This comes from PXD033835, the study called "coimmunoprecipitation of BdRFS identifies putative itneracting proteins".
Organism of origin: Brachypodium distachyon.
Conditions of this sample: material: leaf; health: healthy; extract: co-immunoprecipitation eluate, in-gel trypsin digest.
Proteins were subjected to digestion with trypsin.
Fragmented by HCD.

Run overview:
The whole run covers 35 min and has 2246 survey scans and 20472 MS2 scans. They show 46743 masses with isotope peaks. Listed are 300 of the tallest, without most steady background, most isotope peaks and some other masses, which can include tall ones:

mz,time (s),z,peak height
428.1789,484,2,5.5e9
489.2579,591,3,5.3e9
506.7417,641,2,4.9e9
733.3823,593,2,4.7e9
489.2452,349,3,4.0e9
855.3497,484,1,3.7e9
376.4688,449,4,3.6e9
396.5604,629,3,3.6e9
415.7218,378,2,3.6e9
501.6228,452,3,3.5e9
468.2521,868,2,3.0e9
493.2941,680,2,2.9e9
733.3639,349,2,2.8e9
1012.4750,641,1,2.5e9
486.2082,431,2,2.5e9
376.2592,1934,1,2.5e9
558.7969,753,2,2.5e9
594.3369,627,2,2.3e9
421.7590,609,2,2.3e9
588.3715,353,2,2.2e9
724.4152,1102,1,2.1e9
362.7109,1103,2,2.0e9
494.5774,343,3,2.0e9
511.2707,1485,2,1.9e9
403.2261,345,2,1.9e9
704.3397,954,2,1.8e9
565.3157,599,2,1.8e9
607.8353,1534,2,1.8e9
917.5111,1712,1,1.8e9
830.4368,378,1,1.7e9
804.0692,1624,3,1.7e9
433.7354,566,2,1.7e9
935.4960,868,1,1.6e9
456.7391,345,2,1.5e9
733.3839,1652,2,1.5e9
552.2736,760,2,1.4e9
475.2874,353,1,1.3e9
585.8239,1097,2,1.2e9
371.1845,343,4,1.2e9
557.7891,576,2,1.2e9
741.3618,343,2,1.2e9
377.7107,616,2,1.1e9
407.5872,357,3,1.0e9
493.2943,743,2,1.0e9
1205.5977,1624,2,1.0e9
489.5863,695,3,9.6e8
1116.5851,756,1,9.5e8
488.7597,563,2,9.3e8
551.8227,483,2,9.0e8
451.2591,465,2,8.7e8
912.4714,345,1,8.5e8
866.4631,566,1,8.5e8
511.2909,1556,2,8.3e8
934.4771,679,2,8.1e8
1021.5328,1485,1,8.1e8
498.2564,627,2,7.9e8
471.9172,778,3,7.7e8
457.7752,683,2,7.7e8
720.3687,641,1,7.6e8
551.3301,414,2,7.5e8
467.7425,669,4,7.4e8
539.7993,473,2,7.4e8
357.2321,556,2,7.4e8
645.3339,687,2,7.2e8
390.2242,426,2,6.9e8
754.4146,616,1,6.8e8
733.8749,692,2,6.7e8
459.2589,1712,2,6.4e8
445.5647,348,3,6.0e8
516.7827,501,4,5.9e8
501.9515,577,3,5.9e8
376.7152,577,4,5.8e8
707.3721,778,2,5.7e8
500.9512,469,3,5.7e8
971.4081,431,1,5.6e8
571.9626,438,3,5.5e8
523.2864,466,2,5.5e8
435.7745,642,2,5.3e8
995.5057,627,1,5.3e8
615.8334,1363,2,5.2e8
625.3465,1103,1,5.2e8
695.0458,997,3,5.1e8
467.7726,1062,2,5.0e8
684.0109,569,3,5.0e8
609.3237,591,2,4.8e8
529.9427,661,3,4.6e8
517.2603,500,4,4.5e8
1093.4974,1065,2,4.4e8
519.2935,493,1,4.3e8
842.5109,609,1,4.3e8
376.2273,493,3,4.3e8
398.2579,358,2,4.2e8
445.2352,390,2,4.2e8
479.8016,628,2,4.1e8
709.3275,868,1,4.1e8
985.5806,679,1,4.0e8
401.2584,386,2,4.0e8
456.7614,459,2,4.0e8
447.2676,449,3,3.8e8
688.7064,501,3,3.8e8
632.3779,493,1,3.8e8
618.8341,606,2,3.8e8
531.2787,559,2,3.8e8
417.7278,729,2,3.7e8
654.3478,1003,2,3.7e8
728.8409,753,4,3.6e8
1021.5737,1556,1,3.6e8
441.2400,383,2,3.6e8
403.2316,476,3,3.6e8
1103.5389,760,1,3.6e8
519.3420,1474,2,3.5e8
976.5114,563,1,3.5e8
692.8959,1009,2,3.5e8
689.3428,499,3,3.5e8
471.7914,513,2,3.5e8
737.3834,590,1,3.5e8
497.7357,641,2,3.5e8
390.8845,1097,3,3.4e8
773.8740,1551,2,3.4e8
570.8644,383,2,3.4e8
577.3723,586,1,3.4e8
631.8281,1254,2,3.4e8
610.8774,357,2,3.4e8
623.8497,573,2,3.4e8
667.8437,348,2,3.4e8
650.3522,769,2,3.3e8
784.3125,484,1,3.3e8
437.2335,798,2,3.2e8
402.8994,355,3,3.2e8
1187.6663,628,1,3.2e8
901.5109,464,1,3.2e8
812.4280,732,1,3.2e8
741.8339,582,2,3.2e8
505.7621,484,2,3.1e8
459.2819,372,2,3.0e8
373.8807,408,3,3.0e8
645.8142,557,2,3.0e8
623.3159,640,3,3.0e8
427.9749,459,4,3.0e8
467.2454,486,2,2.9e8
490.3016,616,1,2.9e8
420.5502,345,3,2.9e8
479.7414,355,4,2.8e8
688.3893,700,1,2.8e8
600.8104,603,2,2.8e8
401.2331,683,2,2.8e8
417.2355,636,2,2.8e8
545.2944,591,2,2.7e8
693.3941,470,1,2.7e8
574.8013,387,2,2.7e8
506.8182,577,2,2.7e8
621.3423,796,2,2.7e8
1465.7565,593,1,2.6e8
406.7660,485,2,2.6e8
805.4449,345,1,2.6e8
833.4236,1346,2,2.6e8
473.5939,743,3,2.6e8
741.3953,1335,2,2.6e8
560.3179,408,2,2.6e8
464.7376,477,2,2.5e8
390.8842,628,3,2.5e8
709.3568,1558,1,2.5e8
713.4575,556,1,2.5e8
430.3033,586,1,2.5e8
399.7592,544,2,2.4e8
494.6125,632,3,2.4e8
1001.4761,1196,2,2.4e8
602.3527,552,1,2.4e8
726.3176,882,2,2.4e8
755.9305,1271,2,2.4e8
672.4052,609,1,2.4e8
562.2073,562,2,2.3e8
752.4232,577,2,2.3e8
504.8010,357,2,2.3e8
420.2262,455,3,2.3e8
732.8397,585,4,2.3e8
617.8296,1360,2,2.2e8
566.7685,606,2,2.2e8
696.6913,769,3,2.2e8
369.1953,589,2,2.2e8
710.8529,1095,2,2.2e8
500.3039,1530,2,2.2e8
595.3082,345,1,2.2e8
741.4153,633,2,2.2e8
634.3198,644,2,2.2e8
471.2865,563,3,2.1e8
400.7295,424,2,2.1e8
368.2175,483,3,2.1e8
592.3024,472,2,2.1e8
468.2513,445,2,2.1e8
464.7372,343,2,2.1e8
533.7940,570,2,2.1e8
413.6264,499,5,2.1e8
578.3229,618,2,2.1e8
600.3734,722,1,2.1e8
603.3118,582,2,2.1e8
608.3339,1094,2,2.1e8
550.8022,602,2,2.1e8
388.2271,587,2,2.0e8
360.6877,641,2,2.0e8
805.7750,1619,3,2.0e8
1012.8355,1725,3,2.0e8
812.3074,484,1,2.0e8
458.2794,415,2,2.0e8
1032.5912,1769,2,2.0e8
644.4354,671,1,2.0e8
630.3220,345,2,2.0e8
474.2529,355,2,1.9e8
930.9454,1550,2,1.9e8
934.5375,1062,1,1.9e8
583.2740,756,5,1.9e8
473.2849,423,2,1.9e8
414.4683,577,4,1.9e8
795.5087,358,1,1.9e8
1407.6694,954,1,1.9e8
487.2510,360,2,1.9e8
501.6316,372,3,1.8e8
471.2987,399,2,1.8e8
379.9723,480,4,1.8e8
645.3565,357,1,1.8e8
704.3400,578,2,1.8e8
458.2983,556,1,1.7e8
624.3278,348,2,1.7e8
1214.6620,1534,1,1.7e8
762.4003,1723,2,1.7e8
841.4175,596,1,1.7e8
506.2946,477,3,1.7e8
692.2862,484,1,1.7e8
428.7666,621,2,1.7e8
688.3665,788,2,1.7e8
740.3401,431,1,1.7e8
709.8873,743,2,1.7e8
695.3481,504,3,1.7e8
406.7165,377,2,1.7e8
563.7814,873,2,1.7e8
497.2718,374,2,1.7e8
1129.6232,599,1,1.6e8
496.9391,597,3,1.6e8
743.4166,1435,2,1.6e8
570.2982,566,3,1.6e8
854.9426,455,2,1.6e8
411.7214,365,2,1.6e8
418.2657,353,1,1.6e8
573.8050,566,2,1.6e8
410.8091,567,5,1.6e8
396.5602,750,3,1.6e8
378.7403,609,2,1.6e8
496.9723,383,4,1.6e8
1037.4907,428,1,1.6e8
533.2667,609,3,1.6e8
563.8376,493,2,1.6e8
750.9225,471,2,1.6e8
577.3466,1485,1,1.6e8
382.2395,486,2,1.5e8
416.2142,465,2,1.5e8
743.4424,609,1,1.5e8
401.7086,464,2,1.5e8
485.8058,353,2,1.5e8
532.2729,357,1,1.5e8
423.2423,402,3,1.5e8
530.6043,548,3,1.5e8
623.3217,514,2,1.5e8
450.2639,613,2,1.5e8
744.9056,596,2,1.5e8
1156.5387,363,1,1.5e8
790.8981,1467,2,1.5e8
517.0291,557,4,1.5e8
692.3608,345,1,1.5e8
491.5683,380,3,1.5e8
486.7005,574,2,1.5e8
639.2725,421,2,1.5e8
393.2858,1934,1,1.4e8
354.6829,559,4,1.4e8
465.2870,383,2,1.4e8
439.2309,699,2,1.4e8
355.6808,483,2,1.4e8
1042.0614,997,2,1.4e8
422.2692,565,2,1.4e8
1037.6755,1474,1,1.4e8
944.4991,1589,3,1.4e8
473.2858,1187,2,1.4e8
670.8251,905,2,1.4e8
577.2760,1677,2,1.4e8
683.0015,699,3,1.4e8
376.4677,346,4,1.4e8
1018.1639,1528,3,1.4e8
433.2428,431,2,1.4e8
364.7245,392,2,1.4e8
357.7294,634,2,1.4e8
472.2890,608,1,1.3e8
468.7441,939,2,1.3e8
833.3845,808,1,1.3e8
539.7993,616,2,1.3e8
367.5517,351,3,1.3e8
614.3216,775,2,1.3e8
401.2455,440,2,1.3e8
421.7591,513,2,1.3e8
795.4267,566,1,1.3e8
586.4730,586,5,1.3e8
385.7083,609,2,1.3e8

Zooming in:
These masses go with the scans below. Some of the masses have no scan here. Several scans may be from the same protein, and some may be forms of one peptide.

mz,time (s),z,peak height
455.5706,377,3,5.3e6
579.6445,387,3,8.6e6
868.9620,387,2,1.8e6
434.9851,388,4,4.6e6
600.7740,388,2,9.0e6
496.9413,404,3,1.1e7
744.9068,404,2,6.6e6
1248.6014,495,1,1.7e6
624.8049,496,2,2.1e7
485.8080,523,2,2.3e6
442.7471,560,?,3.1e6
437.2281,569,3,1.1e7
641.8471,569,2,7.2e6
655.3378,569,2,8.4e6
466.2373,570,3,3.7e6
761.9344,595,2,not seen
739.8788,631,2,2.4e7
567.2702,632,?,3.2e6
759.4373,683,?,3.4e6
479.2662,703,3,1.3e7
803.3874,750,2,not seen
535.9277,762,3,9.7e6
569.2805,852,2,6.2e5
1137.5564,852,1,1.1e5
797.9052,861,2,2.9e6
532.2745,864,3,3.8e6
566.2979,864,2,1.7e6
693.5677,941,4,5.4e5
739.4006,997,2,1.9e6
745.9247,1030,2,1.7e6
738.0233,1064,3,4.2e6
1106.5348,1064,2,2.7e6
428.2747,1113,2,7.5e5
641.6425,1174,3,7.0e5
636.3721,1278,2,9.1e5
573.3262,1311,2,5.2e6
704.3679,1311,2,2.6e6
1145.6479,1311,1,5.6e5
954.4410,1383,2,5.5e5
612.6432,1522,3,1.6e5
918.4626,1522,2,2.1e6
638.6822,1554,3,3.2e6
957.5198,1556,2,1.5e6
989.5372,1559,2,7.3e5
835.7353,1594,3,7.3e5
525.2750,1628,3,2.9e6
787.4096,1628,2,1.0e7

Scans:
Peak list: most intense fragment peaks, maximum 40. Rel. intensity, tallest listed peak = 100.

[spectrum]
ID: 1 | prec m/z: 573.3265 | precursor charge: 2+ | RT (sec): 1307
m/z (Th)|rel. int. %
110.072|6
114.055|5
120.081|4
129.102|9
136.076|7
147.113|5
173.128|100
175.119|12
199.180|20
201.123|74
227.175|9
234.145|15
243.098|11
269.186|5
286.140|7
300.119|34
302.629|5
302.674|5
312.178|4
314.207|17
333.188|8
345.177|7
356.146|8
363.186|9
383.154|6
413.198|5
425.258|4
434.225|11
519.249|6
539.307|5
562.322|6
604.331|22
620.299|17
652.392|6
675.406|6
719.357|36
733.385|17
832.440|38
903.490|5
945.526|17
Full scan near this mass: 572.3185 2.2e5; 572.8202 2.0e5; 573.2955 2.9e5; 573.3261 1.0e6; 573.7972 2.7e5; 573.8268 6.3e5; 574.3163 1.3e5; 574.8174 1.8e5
Putative peptide: SLILDGLAESK
ID confidence: 99%
From: peptidylprolyl isomerase (LOC100824311, I1I6Q4)
What each peak is:
147.11	y1+ +K
234.15	y2+ +S
363.19	y3+ +E
434.23	y4+ +A
604.33	y6+ +GL
719.36	y7+ +D
832.44	y8+ +L
945.53	y9+ +I
201.12	b2+ +SL
314.21	b3+ +I
129.10	y1-H2O+
345.18	y3-H2O+
173.13	a2+
199.18	internal LI-CO
227.18	internal LI
286.14	internal LDG

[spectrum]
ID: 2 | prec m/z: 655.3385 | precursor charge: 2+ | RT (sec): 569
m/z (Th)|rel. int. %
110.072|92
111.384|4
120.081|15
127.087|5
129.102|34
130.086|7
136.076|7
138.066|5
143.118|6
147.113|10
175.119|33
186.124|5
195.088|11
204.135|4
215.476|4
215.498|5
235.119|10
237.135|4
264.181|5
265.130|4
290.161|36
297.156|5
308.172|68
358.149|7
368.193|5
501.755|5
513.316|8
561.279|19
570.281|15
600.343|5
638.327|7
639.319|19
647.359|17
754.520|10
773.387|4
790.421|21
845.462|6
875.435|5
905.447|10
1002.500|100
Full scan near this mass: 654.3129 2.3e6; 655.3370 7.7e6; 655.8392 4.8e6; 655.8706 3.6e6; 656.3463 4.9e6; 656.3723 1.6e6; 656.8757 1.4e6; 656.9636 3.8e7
Putative peptide: AVHPDW[+3.9949]SPAAVR
ID confidence: 90%
From: Subtilisin-like protease (LOC100823367, A0A2K2DA75)
What each peak is:
175.12	y1+ +R
513.32	y5+
600.34	y6+ +S
790.42	y7+ +W[+3.9949]
905.45	y8+ +D
1002.50	y9+ +P
501.76	y9++
570.28	y10++ +H
308.17	b3+ +AVH
773.39	y7-NH3+
561.28	y10-H2O++
290.16	b3-H2O+
143.12	a2+
235.12	internal HP
237.14	internal VH
110.07	immonium H

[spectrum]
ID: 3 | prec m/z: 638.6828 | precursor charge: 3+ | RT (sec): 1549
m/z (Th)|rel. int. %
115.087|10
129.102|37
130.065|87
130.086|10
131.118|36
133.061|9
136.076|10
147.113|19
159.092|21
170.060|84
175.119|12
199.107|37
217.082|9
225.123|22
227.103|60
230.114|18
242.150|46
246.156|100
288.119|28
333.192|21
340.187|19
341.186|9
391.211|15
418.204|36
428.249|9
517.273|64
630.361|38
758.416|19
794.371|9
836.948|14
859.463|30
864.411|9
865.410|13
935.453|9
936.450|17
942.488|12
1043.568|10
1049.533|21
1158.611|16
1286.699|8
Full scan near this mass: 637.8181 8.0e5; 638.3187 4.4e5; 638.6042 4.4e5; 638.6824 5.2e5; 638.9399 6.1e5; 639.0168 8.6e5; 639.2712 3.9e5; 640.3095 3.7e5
Putative peptide: LQSEAVKDAITQIVGDAR
ID confidence: 99%
From: a variant or close relative of Ribosomal protein (LOC100828339, I1IT12)
What each peak is:
175.12	y1+ +R
246.16	y2+ +A
418.20	y4+ +GD
517.27	y5+ +V
630.36	y6+ +I
758.42	y7+ +Q
859.46	y8+ +T
1158.61	y11+ +DAI
1286.70	y12+ +K
836.95	y16++
242.15	b2+ +LQ
942.49	b9+
225.12	b2-NH3+
217.08	internal SE
230.11	internal TQ
288.12	internal SEA
428.25	internal EAVK

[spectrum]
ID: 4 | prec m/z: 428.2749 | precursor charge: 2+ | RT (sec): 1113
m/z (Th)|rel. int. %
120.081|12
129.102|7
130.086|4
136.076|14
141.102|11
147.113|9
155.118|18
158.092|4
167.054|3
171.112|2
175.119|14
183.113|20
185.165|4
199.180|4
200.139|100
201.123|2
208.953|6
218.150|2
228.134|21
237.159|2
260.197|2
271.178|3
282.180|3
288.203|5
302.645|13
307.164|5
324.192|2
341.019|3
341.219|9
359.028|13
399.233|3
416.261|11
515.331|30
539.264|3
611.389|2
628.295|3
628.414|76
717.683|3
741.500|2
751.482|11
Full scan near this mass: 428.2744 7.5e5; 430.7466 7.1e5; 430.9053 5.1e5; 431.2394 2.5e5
Putative peptide: NILVQLR
ID confidence: 95%
From: Phospholipase D (LOC100826235, I1HCG5)
What each peak is:
175.12	y1+ +R
288.20	y2+ +L
416.26	y3+ +Q
515.33	y4+ +V
628.41	y5+ +L
741.50	y6+ +I
228.13	b2+ +NI
341.22	b3+ +L
158.09	y1-NH3+
271.18	y2-NH3+
399.23	y3-NH3+
611.39	y5-NH3+
324.19	b3-NH3+
200.14	a2+

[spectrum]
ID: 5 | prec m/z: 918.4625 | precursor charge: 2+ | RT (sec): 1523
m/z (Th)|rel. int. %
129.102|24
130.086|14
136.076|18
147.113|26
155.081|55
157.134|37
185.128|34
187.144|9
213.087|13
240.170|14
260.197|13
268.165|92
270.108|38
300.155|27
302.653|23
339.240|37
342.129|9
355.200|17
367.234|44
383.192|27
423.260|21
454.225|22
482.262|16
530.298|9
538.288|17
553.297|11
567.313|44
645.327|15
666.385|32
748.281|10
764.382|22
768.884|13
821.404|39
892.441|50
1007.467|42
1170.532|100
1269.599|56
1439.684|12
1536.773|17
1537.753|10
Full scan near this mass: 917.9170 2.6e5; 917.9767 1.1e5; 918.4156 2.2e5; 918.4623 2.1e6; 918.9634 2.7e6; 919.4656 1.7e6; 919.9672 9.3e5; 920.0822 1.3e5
Putative peptide: ALDPGLVYDAGPEDYIK
ID confidence: 99%
From: Subtilisin-like protease (LOC100823367, A0A2K2DA75)
What each peak is:
147.11	y1+ +K
260.20	y2+ +I
423.26	y3+ +Y
538.29	y4+ +D
764.38	y6+ +PE
821.40	y7+ +G
892.44	y8+ +A
1007.47	y9+ +D
1170.53	y10+ +Y
1269.60	y11+ +V
768.88	y14++ +PGL
185.13	b2+ +AL
300.16	b3+ +D
454.23	b5+ +PG
567.31	b6+ +L
666.39	b7+ +V
129.10	y1-H2O+
130.09	y1-NH3+
157.13	a2+
155.08	internal PG
213.09	internal DP
268.17	internal PGL
270.11	internal DPG
342.13	internal PED
367.23	internal PGLV
383.19	internal LDPG
530.30	internal PGLVY
645.33	internal PGLVYD
136.08	immonium Y

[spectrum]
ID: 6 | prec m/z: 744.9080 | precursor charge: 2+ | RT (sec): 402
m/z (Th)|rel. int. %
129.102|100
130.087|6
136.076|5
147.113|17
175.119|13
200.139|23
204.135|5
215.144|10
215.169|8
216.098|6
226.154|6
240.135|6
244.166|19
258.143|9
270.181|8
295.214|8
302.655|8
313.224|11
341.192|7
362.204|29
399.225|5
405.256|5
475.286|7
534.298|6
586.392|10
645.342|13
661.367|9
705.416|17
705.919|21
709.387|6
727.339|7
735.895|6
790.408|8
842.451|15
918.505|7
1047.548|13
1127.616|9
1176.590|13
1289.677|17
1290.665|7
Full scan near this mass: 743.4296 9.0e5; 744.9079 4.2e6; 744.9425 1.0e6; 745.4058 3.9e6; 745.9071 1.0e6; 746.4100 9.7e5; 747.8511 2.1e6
Putative peptide: AKLEEKEWISQK
ID confidence: 99%
From: 30S ribosomal protein 3, chloroplastic (LOC100822916, I1IYH9)
What each peak is:
147.11	y1+ +K
362.20	y3+ +SQ
475.29	y4+ +I
661.37	y5+ +W
790.41	y6+ +E
918.51	y7+ +K
1047.55	y8+ +E
1176.59	y9+ +E
1289.68	y10+ +L
645.34	y10++
709.39	y11++ +K
200.14	b2+ +AK
313.22	b3+ +L
1127.62	b9+
129.10	y1-H2O+
130.09	y1-NH3+
258.14	y2-NH3+
295.21	b3-H2O+
735.90	p-H2O++
216.10	internal SQ

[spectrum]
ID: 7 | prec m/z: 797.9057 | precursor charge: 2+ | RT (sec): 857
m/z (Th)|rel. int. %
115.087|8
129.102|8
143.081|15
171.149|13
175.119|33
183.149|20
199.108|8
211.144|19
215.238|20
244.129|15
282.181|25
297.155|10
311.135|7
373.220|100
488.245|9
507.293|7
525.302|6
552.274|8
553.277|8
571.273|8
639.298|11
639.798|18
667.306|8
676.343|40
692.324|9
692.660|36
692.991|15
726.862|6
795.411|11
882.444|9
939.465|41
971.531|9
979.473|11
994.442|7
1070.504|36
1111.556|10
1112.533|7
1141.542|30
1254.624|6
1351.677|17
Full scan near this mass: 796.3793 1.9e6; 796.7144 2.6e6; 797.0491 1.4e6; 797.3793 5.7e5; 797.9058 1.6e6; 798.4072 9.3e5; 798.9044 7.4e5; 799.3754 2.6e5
Putative peptide: AATPLAMGSGHIDPTR
ID confidence: 99%
From: Subtilisin-like protease (LOC100823367, A0A2K2DA75)
What each peak is:
175.12	y1+ +R
373.22	y3+ +PT
488.25	y4+ +D
795.41	y7+ +GHI
882.44	y8+ +S
939.47	y9+ +G
1070.50	y10+ +M
1141.54	y11+ +A
571.27	y11++
1254.62	y12+ +L
1351.68	y13+ +P
676.34	y13++
726.86	y14++ +T
143.08	b2+ +AA
244.13	b3+ +T
525.30	b6+ +PLA
507.29	b6-H2O+
115.09	a2+
183.15	internal PL-CO
199.11	internal TP
211.14	internal PL
282.18	internal PLA

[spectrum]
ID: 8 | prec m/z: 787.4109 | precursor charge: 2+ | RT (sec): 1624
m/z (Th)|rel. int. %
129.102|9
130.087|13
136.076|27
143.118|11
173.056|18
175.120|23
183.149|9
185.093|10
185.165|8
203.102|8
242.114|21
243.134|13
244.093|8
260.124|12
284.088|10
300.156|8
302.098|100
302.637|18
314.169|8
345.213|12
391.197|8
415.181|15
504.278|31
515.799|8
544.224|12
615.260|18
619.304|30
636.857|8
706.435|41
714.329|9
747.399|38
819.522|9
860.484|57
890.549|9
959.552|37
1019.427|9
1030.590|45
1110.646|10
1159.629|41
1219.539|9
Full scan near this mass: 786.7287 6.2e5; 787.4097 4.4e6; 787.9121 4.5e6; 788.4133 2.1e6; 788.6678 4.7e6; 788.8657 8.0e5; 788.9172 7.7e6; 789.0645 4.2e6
Putative peptide: DGEIEAVLKDISER
ID confidence: 99%
From: Uncharacterized protein (LOC100839581, I1GTI2)
What each peak is:
175.12	y1+ +R
391.20	y3+ +SE
504.28	y4+ +I
619.30	y5+ +D
747.40	y6+ +K
860.48	y7+ +L
959.55	y8+ +V
1030.59	y9+ +A
515.80	y9++
1159.63	y10+ +E
636.86	y11++ +I
173.06	b2+ +DG
302.10	b3+ +E
415.18	b4+ +I
544.22	b5+ +E
615.26	b6+ +A
714.33	b7+ +V
284.09	b3-H2O+
243.13	internal EI
300.16	internal GEI
314.17	internal IEA

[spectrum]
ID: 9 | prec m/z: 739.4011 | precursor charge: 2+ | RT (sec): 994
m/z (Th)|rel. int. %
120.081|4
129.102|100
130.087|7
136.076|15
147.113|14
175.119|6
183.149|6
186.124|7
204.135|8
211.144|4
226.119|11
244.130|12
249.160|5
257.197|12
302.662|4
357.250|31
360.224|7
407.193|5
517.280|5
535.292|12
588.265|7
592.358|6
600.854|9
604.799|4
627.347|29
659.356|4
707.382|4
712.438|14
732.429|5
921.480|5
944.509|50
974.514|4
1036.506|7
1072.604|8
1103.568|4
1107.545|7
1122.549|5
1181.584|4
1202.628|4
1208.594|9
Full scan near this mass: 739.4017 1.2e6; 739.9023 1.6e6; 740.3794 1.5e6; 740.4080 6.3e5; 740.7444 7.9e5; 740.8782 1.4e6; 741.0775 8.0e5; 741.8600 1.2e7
Putative peptide: KFVEGIEDTVGVGK
ID confidence: 90%
From: Phospholipase D (LOC100826235, I1HCG5)
What each peak is:
147.11	y1+ +K
204.14	y2+ +G
360.22	y4+ +GV
974.51	y10+
1103.57	y11+ +E
1202.63	y12+ +V
129.10	y1-H2O+
130.09	y1-NH3+
186.12	y2-H2O+
120.08	immonium F

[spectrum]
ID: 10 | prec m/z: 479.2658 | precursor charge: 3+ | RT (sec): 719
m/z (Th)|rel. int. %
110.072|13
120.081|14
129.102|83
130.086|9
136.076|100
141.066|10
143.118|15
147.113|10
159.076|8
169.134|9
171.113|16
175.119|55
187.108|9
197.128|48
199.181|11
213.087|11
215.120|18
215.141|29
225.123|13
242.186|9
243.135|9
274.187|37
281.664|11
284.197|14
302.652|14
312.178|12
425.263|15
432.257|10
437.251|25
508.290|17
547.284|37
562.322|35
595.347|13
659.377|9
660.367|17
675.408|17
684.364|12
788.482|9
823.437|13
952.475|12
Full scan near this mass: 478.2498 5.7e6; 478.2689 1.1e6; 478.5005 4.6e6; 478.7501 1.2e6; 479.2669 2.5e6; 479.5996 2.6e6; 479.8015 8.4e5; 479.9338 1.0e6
Putative peptide: ELLKEYIDREK
ID confidence: 99%
From: Uncharacterized protein (LOC100839581, I1GTI2)
What each peak is:
147.11	y1+ +K
432.26	y3+ +RE
547.28	y4+ +D
660.37	y5+ +I
823.44	y6+ +Y
952.48	y7+ +E
243.14	b2+ +EL
129.10	y1-H2O+
130.09	y1-NH3+
225.12	b2-H2O+
595.35	b5-H2O+
215.14	a2+
136.08	immonium Y

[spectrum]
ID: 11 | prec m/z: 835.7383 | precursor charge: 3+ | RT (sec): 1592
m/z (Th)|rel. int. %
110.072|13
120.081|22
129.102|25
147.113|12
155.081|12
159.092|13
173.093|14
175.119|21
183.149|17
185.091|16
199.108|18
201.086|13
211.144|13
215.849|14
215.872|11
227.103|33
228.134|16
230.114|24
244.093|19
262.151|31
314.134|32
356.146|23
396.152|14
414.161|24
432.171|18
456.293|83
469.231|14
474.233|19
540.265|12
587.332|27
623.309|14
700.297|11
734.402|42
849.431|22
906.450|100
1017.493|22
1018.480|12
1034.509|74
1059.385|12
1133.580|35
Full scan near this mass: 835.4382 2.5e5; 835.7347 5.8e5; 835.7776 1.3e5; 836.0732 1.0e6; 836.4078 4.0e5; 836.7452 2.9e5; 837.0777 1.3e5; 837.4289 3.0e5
Putative peptide: AGDSTPEELATATQVQGDFMPIAR
ID confidence: 90%
From: a variant or close relative of 60S ribosomal protein L13 (LOC100825017, I1HWE1)
What each peak is:
175.12	y1+ +R
456.29	y4+ +PIA
587.33	y5+ +M
734.40	y6+ +F
849.43	y7+ +D
906.45	y8+ +G
1034.51	y9+ +Q
1133.58	y10+ +V
244.09	b3+ +AGD
432.17	b5+ +ST
414.16	b5-H2O+
155.08	internal AT-H2O
173.09	internal AT
183.15	internal PI-CO
199.11	internal TP
211.14	internal PI
227.10	internal PE
228.13	internal QV
230.11	internal TQ
356.15	internal PEE
469.23	internal PEEL
540.27	internal PEELA
120.08	immonium F

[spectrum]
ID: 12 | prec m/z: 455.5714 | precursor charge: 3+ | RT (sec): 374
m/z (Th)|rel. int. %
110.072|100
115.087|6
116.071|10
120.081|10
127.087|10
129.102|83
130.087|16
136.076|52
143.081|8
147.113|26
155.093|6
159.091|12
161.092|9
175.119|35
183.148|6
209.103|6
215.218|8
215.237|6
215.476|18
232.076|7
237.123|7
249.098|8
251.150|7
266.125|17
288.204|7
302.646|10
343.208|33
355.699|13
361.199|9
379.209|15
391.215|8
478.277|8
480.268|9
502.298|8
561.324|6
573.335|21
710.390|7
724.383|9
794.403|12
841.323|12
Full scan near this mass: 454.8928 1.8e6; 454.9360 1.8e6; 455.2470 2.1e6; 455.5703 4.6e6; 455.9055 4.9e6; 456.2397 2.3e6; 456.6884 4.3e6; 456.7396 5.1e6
Putative peptide: HQIVETEHLMK
ID confidence: 90%
From: Clp R domain-containing protein (LOC100834255, I1GQS6)
What each peak is:
147.11	y1+ +K
266.13	b2+ +HQ
379.21	b3+ +I
478.28	b4+ +V
129.10	y1-H2O+
130.09	y1-NH3+
249.10	b2-NH3+
361.20	b3-H2O+
110.07	immonium H

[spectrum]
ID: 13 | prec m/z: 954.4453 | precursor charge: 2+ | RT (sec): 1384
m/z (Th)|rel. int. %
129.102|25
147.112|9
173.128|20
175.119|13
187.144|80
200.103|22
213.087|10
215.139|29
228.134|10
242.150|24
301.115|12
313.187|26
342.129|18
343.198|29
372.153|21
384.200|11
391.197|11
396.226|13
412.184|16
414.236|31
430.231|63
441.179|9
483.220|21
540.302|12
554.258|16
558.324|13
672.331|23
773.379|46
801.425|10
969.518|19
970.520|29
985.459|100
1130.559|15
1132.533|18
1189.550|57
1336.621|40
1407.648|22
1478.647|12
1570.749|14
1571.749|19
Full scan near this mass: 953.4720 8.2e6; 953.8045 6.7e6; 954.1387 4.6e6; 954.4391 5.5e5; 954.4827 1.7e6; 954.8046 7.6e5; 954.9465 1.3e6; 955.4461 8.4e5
Putative peptide: SIDGGAAFGFPDTPEEAAR
ID confidence: 90%
From: Phospholipase D (LOC100826235, I1HCG5)
What each peak is:
175.12	y1+ +R
672.33	y6+
773.38	y7+ +T
985.46	y9+ +PD
1132.53	y10+ +F
1189.55	y11+ +G
1336.62	y12+ +F
1407.65	y13+ +A
412.18	b5-H2O+
483.22	b6-H2O+
554.26	b7-H2O+
173.13	a2+
200.10	internal GAA
301.12	internal DGGA
Another precursor seems to contribute: TLQALQYVQENPDEVC[+57.0215]PAGWKPGEK (3+, m/z 953.14): y1+ 147.11, b2+ 215.14, b3+ 343.20, b4+ 414.24, y4+ 430.23, y5+ 558.32, y7+ 801.43, y9+ 969.52

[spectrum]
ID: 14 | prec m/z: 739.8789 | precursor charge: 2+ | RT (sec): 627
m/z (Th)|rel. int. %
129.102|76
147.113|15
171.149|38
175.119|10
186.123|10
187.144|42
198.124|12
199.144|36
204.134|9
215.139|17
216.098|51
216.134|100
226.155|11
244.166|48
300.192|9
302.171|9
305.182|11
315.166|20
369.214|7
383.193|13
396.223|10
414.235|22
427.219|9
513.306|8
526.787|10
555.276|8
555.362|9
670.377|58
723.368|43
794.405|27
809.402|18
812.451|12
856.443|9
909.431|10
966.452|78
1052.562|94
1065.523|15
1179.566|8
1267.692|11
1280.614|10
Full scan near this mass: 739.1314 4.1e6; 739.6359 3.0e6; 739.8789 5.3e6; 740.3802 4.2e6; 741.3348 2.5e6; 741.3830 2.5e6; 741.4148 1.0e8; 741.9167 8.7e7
Putative peptide: VVTNVGDAPASYSAK
ID confidence: 99%
From: Subtilisin-like protease (LOC100823367, A0A2K2DA75)
What each peak is:
147.11	y1+ +K
305.18	y3+ +SA
555.28	y5+ +SY
723.37	y7+ +PA
794.41	y8+ +A
909.43	y9+ +D
966.45	y10+ +G
1065.52	y11+ +V
1179.57	y12+ +N
1280.61	y13+ +T
199.14	b2+ +VV
300.19	b3+ +T
414.24	b4+ +N
513.31	b5+ +V
129.10	y1-H2O+
396.22	b4-H2O+
171.15	a2+
315.17	internal VTN

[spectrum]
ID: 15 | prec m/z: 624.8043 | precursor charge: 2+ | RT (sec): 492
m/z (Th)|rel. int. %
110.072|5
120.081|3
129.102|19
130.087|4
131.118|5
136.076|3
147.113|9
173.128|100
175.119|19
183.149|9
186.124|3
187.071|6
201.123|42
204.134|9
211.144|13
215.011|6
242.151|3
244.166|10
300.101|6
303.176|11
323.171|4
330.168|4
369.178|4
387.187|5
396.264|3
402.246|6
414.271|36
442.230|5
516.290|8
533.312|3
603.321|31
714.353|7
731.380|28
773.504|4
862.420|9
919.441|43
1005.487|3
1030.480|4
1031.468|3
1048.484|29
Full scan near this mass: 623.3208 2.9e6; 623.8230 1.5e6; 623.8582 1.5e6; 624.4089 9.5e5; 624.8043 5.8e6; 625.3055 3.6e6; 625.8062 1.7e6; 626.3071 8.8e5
Putative peptide: SLEGMQSNVQR
ID confidence: 99%
From: 60S ribosomal protein L13 (LOC100825017, I1HWE1)
What each peak is:
175.12	y1+ +R
303.18	y2+ +Q
402.25	y3+ +V
516.29	y4+ +N
603.32	y5+ +S
731.38	y6+ +Q
862.42	y7+ +M
919.44	y8+ +G
1048.48	y9+ +E
201.12	b2+ +SL
330.17	b3+ +E
387.19	b4+ +G
714.35	y6-NH3+
1030.48	y9-H2O+
369.18	b4-H2O+
173.13	a2+
187.07	internal EG

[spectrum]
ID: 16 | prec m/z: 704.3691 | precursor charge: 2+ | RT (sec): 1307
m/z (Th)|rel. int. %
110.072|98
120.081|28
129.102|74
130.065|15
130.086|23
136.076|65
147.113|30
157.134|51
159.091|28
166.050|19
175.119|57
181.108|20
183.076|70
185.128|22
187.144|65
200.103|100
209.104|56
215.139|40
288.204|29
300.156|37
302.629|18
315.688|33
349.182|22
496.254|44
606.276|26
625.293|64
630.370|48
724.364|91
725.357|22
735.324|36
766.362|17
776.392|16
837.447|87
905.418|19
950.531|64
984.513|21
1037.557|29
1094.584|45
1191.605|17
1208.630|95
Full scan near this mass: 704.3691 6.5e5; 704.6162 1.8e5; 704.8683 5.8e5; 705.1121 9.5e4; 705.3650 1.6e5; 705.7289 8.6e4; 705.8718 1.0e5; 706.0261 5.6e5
Putative peptide: AQNGSLLVEFSSR
ID confidence: 99%
From: Uncharacterized protein (LOC100839581, I1GTI2)
What each peak is:
175.12	y1+ +R
349.18	y3+ +SS
496.25	y4+ +F
625.29	y5+ +E
724.36	y6+ +V
837.45	y7+ +L
950.53	y8+ +L
1037.56	y9+ +S
1094.58	y10+ +G
1208.63	y11+ +N
200.10	b2+ +AQ
1191.61	y11-NH3+
183.08	b2-NH3+
120.08	immonium F

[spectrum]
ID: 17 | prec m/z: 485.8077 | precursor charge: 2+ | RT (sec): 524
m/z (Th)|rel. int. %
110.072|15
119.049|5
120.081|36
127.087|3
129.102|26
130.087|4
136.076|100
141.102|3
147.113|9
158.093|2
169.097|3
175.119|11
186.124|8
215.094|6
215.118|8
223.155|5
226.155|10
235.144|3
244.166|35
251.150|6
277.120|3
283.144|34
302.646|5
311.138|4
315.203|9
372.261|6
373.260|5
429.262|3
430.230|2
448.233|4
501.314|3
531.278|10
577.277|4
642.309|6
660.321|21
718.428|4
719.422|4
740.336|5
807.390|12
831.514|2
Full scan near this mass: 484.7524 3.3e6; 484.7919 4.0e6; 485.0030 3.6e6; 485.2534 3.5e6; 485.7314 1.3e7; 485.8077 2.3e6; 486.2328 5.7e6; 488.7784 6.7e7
Putative peptide: LGGDKLVLR
ID confidence: 70%
Other candidates: KKSSAPKPK (10%); other (20%)
The evidence is split between these peptides.
From: 7,8-dihydroneopterin aldolase (LOC100821030, A0A2K2D2R2), if the peptide is right
What each peak is, taking the likeliest candidate:
175.12	y1+ +R
429.26	y8++
158.09	y1-NH3+
Another precursor seems to contribute: YFETDAPK (2+, m/z 485.73): y1+ 147.11, y2+ 244.17, b2+ 311.14, y3+ 315.20, y4+ 430.23, y5+ 531.28, y6+ 660.32, y7+ 807.39

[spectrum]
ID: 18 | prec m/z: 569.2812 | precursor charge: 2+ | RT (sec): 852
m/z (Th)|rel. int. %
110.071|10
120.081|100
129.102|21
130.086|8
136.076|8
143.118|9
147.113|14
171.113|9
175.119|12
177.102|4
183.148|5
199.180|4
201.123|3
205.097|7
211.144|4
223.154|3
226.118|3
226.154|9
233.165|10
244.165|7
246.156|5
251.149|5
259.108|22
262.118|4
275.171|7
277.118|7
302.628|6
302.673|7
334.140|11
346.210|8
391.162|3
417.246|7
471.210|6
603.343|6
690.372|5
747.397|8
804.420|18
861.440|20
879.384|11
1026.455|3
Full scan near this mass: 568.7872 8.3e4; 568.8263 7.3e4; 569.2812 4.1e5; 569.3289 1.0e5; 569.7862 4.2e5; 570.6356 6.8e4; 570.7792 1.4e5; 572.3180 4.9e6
Putative peptide: [+42.0106]-SFGGGSSVAAGAK
ID confidence: 99%
From: Phospholipase/carboxylesterase/thioesterase domain-containing protein (LOC100844158, I1HCI4)
What each peak is:
147.11	y1+ +K
275.17	y3+ +GA
346.21	y4+ +A
417.25	y5+ +A
603.34	y7+ +SV
690.37	y8+ +S
747.40	y9+ +G
804.42	y10+ +G
861.44	y11+ +G
277.12	b2+ +[+42.0106]-SF
334.14	b3+ +G
391.16	b4+ +G
129.10	y1-H2O+
130.09	y1-NH3+
201.12	y2-NH3+
259.11	b2-H2O+
143.12	internal VA-CO
171.11	internal VA
177.10	internal FG-CO
205.10	internal FG
262.12	internal FGG
120.08	immonium F

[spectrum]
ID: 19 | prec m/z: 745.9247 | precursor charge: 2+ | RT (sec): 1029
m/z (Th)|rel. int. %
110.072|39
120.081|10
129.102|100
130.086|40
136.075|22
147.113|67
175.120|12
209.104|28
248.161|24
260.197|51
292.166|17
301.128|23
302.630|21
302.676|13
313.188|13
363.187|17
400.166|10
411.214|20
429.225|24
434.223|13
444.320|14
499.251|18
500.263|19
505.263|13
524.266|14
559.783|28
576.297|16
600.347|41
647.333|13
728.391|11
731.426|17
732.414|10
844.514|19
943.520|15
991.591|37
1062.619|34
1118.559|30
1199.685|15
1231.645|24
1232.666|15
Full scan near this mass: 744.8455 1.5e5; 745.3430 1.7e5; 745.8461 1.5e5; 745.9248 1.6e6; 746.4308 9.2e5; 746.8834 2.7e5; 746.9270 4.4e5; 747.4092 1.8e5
Putative peptide: KYHAFLASEAIIK
ID confidence: 99%
From: Ribosomal protein (LOC100828339, I1IT12)
What each peak is:
147.11	y1+ +K
260.20	y2+ +I
444.32	y4+ +AI
731.43	y7+ +ASE
844.51	y8+ +L
991.59	y9+ +F
1062.62	y10+ +A
1199.69	y11+ +H
600.35	y11++
292.17	b2+ +KY
429.23	b3+ +H
500.26	b4+ +A
647.33	b5+ +F
524.27	b9++
1118.56	b10+ +A
559.78	b10++
1231.65	b11+ +I
129.10	y1-H2O+
130.09	y1-NH3+
411.21	b3-H2O+
209.10	internal HA
301.13	internal YH
110.07	immonium H
120.08	immonium F
136.08	immonium Y

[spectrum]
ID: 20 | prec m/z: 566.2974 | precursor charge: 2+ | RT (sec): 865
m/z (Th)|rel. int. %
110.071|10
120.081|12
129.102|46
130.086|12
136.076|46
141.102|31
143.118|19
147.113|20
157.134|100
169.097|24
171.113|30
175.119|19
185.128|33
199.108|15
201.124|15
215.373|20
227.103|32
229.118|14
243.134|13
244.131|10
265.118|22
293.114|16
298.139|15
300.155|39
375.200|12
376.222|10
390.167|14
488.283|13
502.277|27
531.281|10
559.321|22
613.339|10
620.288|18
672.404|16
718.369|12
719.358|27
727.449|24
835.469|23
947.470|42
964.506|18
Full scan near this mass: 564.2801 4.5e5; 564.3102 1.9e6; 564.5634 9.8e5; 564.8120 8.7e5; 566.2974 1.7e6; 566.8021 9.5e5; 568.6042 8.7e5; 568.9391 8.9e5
Putative peptide: AIDLVDESAAK
ID confidence: 99%
From: Clp R domain-containing protein (LOC100834255, I1GQS6)
What each peak is:
147.11	y1+ +K
376.22	y4+ +SAA
620.29	y6+ +DE
719.36	y7+ +V
947.47	y9+ +DL
185.13	b2+ +AI
300.16	b3+ +D
129.10	y1-H2O+
130.09	y1-NH3+
201.12	y2-NH3+
244.13	y5-H2O++
157.13	a2+

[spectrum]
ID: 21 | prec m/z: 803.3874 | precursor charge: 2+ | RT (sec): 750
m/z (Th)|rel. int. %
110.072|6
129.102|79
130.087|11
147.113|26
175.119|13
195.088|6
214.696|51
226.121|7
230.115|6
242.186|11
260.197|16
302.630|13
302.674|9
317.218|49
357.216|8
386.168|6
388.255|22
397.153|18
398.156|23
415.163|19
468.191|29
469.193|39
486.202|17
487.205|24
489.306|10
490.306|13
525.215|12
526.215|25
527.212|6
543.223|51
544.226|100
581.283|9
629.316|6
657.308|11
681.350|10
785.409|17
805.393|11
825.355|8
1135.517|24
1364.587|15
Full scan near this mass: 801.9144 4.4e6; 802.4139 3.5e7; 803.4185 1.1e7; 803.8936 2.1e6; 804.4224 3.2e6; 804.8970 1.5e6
Putative peptide: IKDNPNVEDC[+57.0215]VFR
ID confidence: 90%
From: peptidylprolyl isomerase (LOC100824311, I1I6Q4)
What each peak is:
175.12	y1+ +R
581.28	y4+ +C[+57.0215]VF
825.36	y6+ +ED
1135.52	y9+ +PNV
1364.59	y11+ +DN
242.19	b2+ +IK
357.22	b3+ +D

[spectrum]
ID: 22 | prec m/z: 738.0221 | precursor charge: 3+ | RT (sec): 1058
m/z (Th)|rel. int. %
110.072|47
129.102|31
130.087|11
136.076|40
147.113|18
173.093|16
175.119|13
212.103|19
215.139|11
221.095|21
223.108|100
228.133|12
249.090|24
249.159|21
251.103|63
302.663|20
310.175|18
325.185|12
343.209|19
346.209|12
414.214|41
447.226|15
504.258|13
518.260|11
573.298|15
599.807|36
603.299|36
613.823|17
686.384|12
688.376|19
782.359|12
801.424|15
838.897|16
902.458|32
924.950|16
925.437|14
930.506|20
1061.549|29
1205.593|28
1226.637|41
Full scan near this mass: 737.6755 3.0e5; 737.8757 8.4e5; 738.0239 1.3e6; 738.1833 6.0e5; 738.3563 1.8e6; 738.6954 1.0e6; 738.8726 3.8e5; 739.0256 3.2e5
Putative peptide: SYITALNEDPEQYRADAQK
ID confidence: 90%
From: Uncharacterized protein (LOC100839581, I1GTI2)
What each peak is:
147.11	y1+ +K
346.21	y3+ +AQ
688.38	y6+ +RAD
1205.59	y10+
603.30	y10++
782.36	y13++ +NED
838.90	y14++ +L
924.95	y16++ +TA
251.10	b2+ +SY
129.10	y1-H2O+
130.09	y1-NH3+
447.23	b4-H2O+
518.26	b5-H2O+
223.11	a2+
173.09	internal TA
215.14	internal IT
228.13	internal LN
414.21	internal RADA
136.08	immonium Y

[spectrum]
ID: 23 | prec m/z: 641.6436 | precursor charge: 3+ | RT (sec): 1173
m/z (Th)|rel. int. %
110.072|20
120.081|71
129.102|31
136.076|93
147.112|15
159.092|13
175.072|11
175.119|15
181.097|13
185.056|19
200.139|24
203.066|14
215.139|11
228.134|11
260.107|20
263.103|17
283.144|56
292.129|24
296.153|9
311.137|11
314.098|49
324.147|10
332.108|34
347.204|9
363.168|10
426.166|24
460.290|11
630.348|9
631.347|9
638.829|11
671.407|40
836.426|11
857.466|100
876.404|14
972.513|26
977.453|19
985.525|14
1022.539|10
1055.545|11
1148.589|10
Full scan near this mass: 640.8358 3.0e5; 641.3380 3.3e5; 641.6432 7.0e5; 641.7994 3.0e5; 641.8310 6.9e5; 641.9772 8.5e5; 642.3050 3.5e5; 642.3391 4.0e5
Putative peptide: DSEIAMGAYQPYHLATR
ID confidence: 99%
From: Phospholipase D (LOC100826235, I1HCG5)
What each peak is:
175.12	y1+ +R
347.20	y3+ +AT
460.29	y4+ +L
857.47	y7+ +PYH
985.53	y8+ +Q
1148.59	y9+ +Y
638.83	y11++ +GA
203.07	b2+ +DS
332.11	b3+ +E
185.06	b2-H2O+
314.10	b3-H2O+
175.07	a2+
260.11	internal AMG
292.13	internal YQ
363.17	internal AYQ
110.07	immonium H
136.08	immonium Y

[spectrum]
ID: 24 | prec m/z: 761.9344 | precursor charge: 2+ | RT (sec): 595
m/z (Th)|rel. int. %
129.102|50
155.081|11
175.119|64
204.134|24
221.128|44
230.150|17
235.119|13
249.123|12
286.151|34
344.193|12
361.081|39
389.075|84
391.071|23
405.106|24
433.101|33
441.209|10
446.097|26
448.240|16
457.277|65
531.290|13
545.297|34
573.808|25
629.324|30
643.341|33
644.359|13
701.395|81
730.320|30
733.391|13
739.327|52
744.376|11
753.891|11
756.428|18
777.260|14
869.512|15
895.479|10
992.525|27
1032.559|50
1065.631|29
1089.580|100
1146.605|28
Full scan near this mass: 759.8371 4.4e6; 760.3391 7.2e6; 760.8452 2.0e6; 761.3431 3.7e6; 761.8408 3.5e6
Putative peptide: TKNNPVLIGEPGVGK
ID confidence: 80%
Other candidates: TKNNPVIIGEPGVGK (15%)
Mass alone cannot separate the I and L versions.
From: Clp R domain-containing protein (LOC100834255, I1GQS6)
What each peak is, taking the likeliest candidate:
204.13	y2+ +GK
457.28	y5+ +PGV
643.34	y7+ +GE
756.43	y8+ +I
869.51	y9+ +L
1065.63	y11+ +PV
230.15	b2+ +TK
344.19	b3+ +N
129.10	y1-H2O+
441.21	b4-NH3+
573.81	b11-NH3++

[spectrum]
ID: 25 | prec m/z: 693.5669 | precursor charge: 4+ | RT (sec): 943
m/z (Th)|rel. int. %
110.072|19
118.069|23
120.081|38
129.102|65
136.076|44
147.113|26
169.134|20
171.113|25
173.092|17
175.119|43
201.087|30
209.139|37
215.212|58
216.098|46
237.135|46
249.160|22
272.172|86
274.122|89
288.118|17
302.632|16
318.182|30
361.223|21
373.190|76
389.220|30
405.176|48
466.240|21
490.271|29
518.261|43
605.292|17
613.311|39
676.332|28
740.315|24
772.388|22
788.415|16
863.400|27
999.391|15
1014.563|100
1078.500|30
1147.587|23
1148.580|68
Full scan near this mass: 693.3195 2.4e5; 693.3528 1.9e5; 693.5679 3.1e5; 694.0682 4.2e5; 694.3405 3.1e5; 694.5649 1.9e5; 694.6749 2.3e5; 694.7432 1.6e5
Putative peptide: DTEGHGTHTSSTAAGSPVSGASYFGYAR
ID confidence: 60%
Other candidates: other (40%)
From: Subtilisin-like protease (LOC100823367, A0A2K2DA75), if the peptide is right
What each peak is:
175.12	y1+ +R
466.24	y4+ +GYA
613.31	y5+ +F
863.40	y7+ +SY
1078.50	y10+ +SGA
740.32	b16-H2O++
110.07	immonium H
120.08	immonium F
136.08	immonium Y

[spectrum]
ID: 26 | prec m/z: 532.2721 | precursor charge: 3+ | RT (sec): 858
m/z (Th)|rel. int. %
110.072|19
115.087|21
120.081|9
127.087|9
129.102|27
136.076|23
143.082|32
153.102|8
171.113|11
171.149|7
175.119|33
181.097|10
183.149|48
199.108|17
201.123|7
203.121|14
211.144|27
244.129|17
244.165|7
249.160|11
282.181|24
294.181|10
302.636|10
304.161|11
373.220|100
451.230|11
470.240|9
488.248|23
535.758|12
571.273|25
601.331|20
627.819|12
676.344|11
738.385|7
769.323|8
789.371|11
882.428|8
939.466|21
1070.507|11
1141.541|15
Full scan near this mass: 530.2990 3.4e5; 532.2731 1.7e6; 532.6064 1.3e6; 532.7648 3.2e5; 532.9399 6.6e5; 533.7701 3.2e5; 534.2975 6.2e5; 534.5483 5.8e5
Same neutral mass as scan 7, in a different charge state and at about the same time. The peaks in common include that scan's y1+, y3+, y4+, y9+, y10+, y11+, y11++ and y13++.
Putative peptide: AATPLAMGSGHIDPTR
ID confidence: 99%
From: Subtilisin-like protease (LOC100823367, A0A2K2DA75)
What each peak is:
175.12	y1+ +R
373.22	y3+ +PT
488.25	y4+ +D
601.33	y5+ +I
738.39	y6+ +H
939.47	y9+ +GSG
470.24	y9++
1070.51	y10+ +M
535.76	y10++
1141.54	y11+ +A
571.27	y11++
627.82	y12++ +L
676.34	y13++ +P
451.23	y13+++
143.08	b2+ +AA
244.13	b3+ +T
115.09	a2+
171.11	internal TP-CO
181.10	internal TP-H2O
183.15	internal PL-CO
199.11	internal TP
211.14	internal PL
282.18	internal PLA
110.07	immonium H

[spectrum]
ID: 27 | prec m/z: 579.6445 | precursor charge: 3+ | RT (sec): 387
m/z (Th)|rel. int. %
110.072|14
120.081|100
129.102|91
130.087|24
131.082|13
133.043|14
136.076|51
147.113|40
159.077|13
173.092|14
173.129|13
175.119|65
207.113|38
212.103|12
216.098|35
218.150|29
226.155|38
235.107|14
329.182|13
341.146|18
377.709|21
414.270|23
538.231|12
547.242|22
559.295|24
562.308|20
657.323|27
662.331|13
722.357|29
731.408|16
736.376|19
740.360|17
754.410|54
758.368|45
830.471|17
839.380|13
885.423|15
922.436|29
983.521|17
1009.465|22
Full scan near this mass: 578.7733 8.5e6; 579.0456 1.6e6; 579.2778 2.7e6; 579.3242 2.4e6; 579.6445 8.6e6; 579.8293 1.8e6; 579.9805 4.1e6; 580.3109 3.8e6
Putative peptide: EERLETPKPNEPVAK
ID confidence: 99%
From: Uncharacterized protein (LOC100839581, I1GTI2)
What each peak is:
147.11	y1+ +K
218.15	y2+ +A
414.27	y4+ +PV
329.18	y6++ +NE
754.41	y7+ +P
377.71	y7++
657.32	b5+
758.37	b6+ +T
983.52	b8+ +PK
662.33	b11++ +PNE
129.10	y1-H2O+
130.09	y1-NH3+
731.41	y13-NH3++
740.36	b6-H2O+
341.15	internal PNE

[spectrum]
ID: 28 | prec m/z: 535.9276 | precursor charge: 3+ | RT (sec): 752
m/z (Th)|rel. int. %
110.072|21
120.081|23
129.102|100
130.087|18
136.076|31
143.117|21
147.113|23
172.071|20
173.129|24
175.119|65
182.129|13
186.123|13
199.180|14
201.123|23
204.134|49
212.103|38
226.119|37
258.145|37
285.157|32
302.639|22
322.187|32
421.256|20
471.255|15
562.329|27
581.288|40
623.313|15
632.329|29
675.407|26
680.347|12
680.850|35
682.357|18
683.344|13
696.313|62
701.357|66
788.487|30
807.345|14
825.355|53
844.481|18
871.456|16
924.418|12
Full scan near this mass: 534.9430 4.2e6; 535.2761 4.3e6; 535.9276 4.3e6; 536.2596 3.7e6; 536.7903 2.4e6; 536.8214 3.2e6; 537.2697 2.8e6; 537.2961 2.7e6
The same neutral mass as scan 21, in a different charge state and at about the same time. Shared peaks include scan 21's y1+, y4+ and y6+.
Putative peptide: IKDNPNVEDC[+57.0215]VFR
ID confidence: 99%
From: peptidylprolyl isomerase (LOC100824311, I1I6Q4)
What each peak is:
175.12	y1+ +R
322.19	y2+ +F
421.26	y3+ +V
581.29	y4+ +C[+57.0215]
696.31	y5+ +D
825.36	y6+ +E
924.42	y7+ +V
471.26	b4+
682.36	b6+ +PN
807.35	y6-H2O+
120.08	immonium F

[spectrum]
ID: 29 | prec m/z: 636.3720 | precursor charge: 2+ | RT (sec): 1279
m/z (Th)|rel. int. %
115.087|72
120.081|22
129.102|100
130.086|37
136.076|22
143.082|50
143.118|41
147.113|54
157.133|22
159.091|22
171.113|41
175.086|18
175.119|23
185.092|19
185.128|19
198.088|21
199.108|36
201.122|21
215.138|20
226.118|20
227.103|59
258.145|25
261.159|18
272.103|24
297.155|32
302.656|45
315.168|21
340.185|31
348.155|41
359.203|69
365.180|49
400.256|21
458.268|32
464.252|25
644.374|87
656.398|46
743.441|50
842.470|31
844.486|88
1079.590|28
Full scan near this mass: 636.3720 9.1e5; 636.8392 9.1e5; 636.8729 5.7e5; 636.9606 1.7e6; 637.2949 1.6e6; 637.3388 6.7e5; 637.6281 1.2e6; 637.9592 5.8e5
Putative peptide: GLSGLTVSVVPSR
ID confidence: 99%
From: Subtilisin-like protease (LOC100823367, A0A2K2DA75)
What each peak is:
175.12	y1+ +R
359.20	y3+ +PS
458.27	y4+ +V
644.37	y6+ +SV
743.44	y7+ +V
844.49	y8+ +T
171.11	b2+ +GL
258.15	b3+ +S
315.17	b4+ +G
297.16	b4-H2O+
143.12	a2+

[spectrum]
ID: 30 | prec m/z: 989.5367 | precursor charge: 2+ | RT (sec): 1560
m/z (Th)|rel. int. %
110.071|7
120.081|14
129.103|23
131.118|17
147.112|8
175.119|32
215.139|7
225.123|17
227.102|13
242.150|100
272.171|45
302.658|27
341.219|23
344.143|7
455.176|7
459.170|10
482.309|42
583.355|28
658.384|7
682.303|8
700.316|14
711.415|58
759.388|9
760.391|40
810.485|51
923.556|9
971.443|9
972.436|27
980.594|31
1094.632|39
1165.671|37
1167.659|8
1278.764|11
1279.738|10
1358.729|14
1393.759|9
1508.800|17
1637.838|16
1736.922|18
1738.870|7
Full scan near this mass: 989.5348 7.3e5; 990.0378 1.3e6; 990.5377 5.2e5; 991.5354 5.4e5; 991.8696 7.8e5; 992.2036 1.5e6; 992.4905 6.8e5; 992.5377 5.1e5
Putative peptide: IQVEDDLANGIVGATPIPR
ID confidence: 99%
From: Probable bifunctional methylthioribulose-1-phosphate dehydratase/enolase-phosphatase E1 (LOC100828599, I1IES3)
What each peak is:
175.12	y1+ +R
272.17	y2+ +P
482.31	y4+ +PI
583.36	y5+ +T
711.42	y7+ +GA
810.49	y8+ +V
980.59	y10+ +GI
1094.63	y11+ +N
1165.67	y12+ +A
1278.76	y13+ +L
1508.80	y15+ +DD
1637.84	y16+ +E
1736.92	y17+ +V
242.15	b2+ +IQ
341.22	b3+ +V
700.32	b6+ +EDD
225.12	b2-NH3+
682.30	b6-H2O+
344.14	internal VED
459.17	internal VEDD

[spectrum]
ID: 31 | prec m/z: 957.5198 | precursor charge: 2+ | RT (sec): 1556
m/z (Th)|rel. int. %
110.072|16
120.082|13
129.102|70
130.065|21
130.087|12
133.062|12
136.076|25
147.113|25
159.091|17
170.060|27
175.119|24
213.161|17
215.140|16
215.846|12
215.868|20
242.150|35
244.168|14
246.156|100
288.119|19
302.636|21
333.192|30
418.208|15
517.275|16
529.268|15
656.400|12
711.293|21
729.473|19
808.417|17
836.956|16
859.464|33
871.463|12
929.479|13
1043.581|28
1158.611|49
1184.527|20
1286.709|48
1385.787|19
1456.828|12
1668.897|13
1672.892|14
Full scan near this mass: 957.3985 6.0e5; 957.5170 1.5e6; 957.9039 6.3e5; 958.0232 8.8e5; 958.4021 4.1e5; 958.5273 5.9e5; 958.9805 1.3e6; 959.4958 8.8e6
The same neutral mass as scan 3, at another charge and at about the same time. The peaks in common include scan 3's y1+, y2+, y4+, y5+, y8+, y11+, y12+ and y16++.
Putative peptide: LQSEAVKDAITQIVGDAR
ID confidence: 99%
From: a variant or close relative of Ribosomal protein (LOC100828339, I1IT12)
What each peak is:
175.12	y1+ +R
246.16	y2+ +A
418.21	y4+ +GD
517.28	y5+ +V
859.46	y8+ +TQI
1043.58	y10+ +AI
1158.61	y11+ +D
1286.71	y12+ +K
1385.79	y13+ +V
1456.83	y14+ +A
1672.89	y16+ +SE
836.96	y16++
242.15	b2+ +LQ
529.27	b5+ +SEA
871.46	b8+ +VKD
1668.90	b16+
213.16	internal IV
215.14	internal IT
288.12	internal SEA

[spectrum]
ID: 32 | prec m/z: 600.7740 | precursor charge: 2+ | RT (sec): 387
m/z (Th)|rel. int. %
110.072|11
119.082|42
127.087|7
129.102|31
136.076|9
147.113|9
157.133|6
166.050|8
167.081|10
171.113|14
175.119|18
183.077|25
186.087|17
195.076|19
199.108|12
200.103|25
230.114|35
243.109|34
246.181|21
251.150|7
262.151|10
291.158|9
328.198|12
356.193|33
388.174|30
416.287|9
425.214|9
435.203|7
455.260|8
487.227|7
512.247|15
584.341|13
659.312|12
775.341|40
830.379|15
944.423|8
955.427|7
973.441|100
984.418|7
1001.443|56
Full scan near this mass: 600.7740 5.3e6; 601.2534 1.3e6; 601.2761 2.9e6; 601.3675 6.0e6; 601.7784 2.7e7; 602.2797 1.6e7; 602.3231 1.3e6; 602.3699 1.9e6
Putative peptide: AQGNGNFSYSR
ID confidence: 99%
From: Uncharacterized protein (LOC100839581, I1GTI2)
What each peak is:
175.12	y1+ +R
262.15	y2+ +S
425.21	y3+ +Y
512.25	y4+ +S
659.31	y5+ +F
830.38	y7+ +GN
944.42	y8+ +N
1001.44	y9+ +G
200.10	b2+ +AQ
984.42	y9-NH3+
183.08	b2-NH3+
136.08	immonium Y

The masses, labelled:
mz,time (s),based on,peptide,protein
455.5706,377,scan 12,HQIVETEHLMK,Clp R domain-containing protein (I1GQS6)
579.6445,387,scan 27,EERLETPKPNEPVAK,Uncharacterized protein (I1GTI2)
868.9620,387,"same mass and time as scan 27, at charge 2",EERLETPKPNEPVAK,Uncharacterized protein (I1GTI2)
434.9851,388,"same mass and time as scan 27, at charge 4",EERLETPKPNEPVAK,Uncharacterized protein (I1GTI2)
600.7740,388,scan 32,AQGNGNFSYSR,Uncharacterized protein (I1GTI2)
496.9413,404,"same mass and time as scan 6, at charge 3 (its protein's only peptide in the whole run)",AKLEEKEWISQK,"30S ribosomal protein 3, chloroplastic (I1IYH9) (rests on one peptide)"
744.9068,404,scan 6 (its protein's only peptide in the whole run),AKLEEKEWISQK,"30S ribosomal protein 3, chloroplastic (I1IYH9) (rests on one peptide)"
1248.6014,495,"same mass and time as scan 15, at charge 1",SLEGMQSNVQR,60S ribosomal protein L13 (I1HWE1)
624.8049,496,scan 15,SLEGMQSNVQR,60S ribosomal protein L13 (I1HWE1)
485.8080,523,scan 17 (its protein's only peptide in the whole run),LGGDKLVLR (uncertain),"7,8-dihydroneopterin aldolase (A0A2K2D2R2), if the peptide is right (rests on one peptide)"
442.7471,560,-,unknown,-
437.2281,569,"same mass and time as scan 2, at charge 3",AVHPDW[+3.9949]SPAAVR,Subtilisin-like protease (A0A2K2DA75)
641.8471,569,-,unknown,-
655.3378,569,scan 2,AVHPDW[+3.9949]SPAAVR,Subtilisin-like protease (A0A2K2DA75)
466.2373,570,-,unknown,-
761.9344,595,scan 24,TKNNPVLIGEPGVGK (I or L uncertain),Clp R domain-containing protein (I1GQS6)
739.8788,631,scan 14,VVTNVGDAPASYSAK,Subtilisin-like protease (A0A2K2DA75)
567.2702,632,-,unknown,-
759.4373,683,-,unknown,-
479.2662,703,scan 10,ELLKEYIDREK,Uncharacterized protein (I1GTI2)
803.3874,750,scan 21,IKDNPNVEDC[+57.0215]VFR,peptidylprolyl isomerase (I1I6Q4)
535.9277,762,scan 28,IKDNPNVEDC[+57.0215]VFR,peptidylprolyl isomerase (I1I6Q4)
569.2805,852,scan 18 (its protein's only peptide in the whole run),[+42.0106]-SFGGGSSVAAGAK,Phospholipase/carboxylesterase/thioesterase domain-containing protein (I1HCI4) (rests on one peptide)
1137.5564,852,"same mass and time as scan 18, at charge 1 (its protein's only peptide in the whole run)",[+42.0106]-SFGGGSSVAAGAK,Phospholipase/carboxylesterase/thioesterase domain-containing protein (I1HCI4) (rests on one peptide)
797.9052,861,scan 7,AATPLAMGSGHIDPTR,Subtilisin-like protease (A0A2K2DA75)
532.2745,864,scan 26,AATPLAMGSGHIDPTR,Subtilisin-like protease (A0A2K2DA75)
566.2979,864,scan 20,AIDLVDESAAK,Clp R domain-containing protein (I1GQS6)
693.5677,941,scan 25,DTEGHGTHTSSTAAGSPVSGASYFGYAR (uncertain),"Subtilisin-like protease (A0A2K2DA75), if the peptide is right"
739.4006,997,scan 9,KFVEGIEDTVGVGK,Phospholipase D (I1HCG5)
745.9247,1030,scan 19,KYHAFLASEAIIK,Ribosomal protein (I1IT12)
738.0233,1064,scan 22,SYITALNEDPEQYRADAQK,Uncharacterized protein (I1GTI2)
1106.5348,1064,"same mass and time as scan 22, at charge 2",SYITALNEDPEQYRADAQK,Uncharacterized protein (I1GTI2)
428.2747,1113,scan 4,NILVQLR,Phospholipase D (I1HCG5)
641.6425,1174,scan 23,DSEIAMGAYQPYHLATR,Phospholipase D (I1HCG5)
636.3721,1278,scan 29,GLSGLTVSVVPSR,Subtilisin-like protease (A0A2K2DA75)
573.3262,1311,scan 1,SLILDGLAESK,peptidylprolyl isomerase (I1I6Q4)
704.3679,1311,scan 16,AQNGSLLVEFSSR,Uncharacterized protein (I1GTI2)
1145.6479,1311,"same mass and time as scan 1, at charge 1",SLILDGLAESK,peptidylprolyl isomerase (I1I6Q4)
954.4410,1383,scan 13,SIDGGAAFGFPDTPEEAAR,Phospholipase D (I1HCG5)
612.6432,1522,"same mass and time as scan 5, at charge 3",ALDPGLVYDAGPEDYIK,Subtilisin-like protease (A0A2K2DA75)
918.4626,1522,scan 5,ALDPGLVYDAGPEDYIK,Subtilisin-like protease (A0A2K2DA75)
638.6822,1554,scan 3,LQSEAVKDAITQIVGDAR,a variant or close relative of Ribosomal protein (I1IT12)
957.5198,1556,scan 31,LQSEAVKDAITQIVGDAR,a variant or close relative of Ribosomal protein (I1IT12)
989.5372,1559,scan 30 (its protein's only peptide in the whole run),IQVEDDLANGIVGATPIPR,Probable bifunctional methylthioribulose-1-phosphate dehydratase/enolase-phosphatase E1 (I1IES3) (rests on one peptide)
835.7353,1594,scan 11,AGDSTPEELATATQVQGDFMPIAR,a variant or close relative of 60S ribosomal protein L13 (I1HWE1)
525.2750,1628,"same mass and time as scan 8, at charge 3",DGEIEAVLKDISER,Uncharacterized protein (I1GTI2)
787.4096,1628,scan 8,DGEIEAVLKDISER,Uncharacterized protein (I1GTI2)

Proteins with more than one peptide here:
- Scans 1, 21 and 28: 2 peptides of peptidylprolyl isomerase (LOC100824311, I1I6Q4). These scans cover residues 145-155 and 233-245 of its 423 residues.
- Scans 2, 5, 7, 14, 26 and 29: 5 peptides of Subtilisin-like protease (LOC100823367, A0A2K2DA75). These scans cover residues 571-582, 608-640, 695-709 and 712-724 of its 779 residues. Scan 25 may belong here too.
- Scans 3, 19 and 31: 2 peptides of Ribosomal protein (LOC100828339, I1IT12) or of its close relatives.
- Scans 4, 9, 13 and 23: 4 peptides of Phospholipase D (LOC100826235, I1HCG5). These scans cover residues 35-48, 436-442, 470-488 and 690-706 of its 811 residues.
- Scans 8, 10, 16, 22, 27 and 32: 6 peptides of Uncharacterized protein (LOC100839581, I1GTI2). These scans cover residues 132-150, 157-194, 248-258 and 262-276 of its 286 residues.
- Scans 11 and 15: 2 peptides of 60S ribosomal protein L13 (LOC100825017, I1HWE1) or of its close relatives.
- Scans 12, 20 and 24: 3 peptides of Clp R domain-containing protein (LOC100834255, I1GQS6). These scans cover residues 101-111, 273-287 and 465-475 of its 970 residues.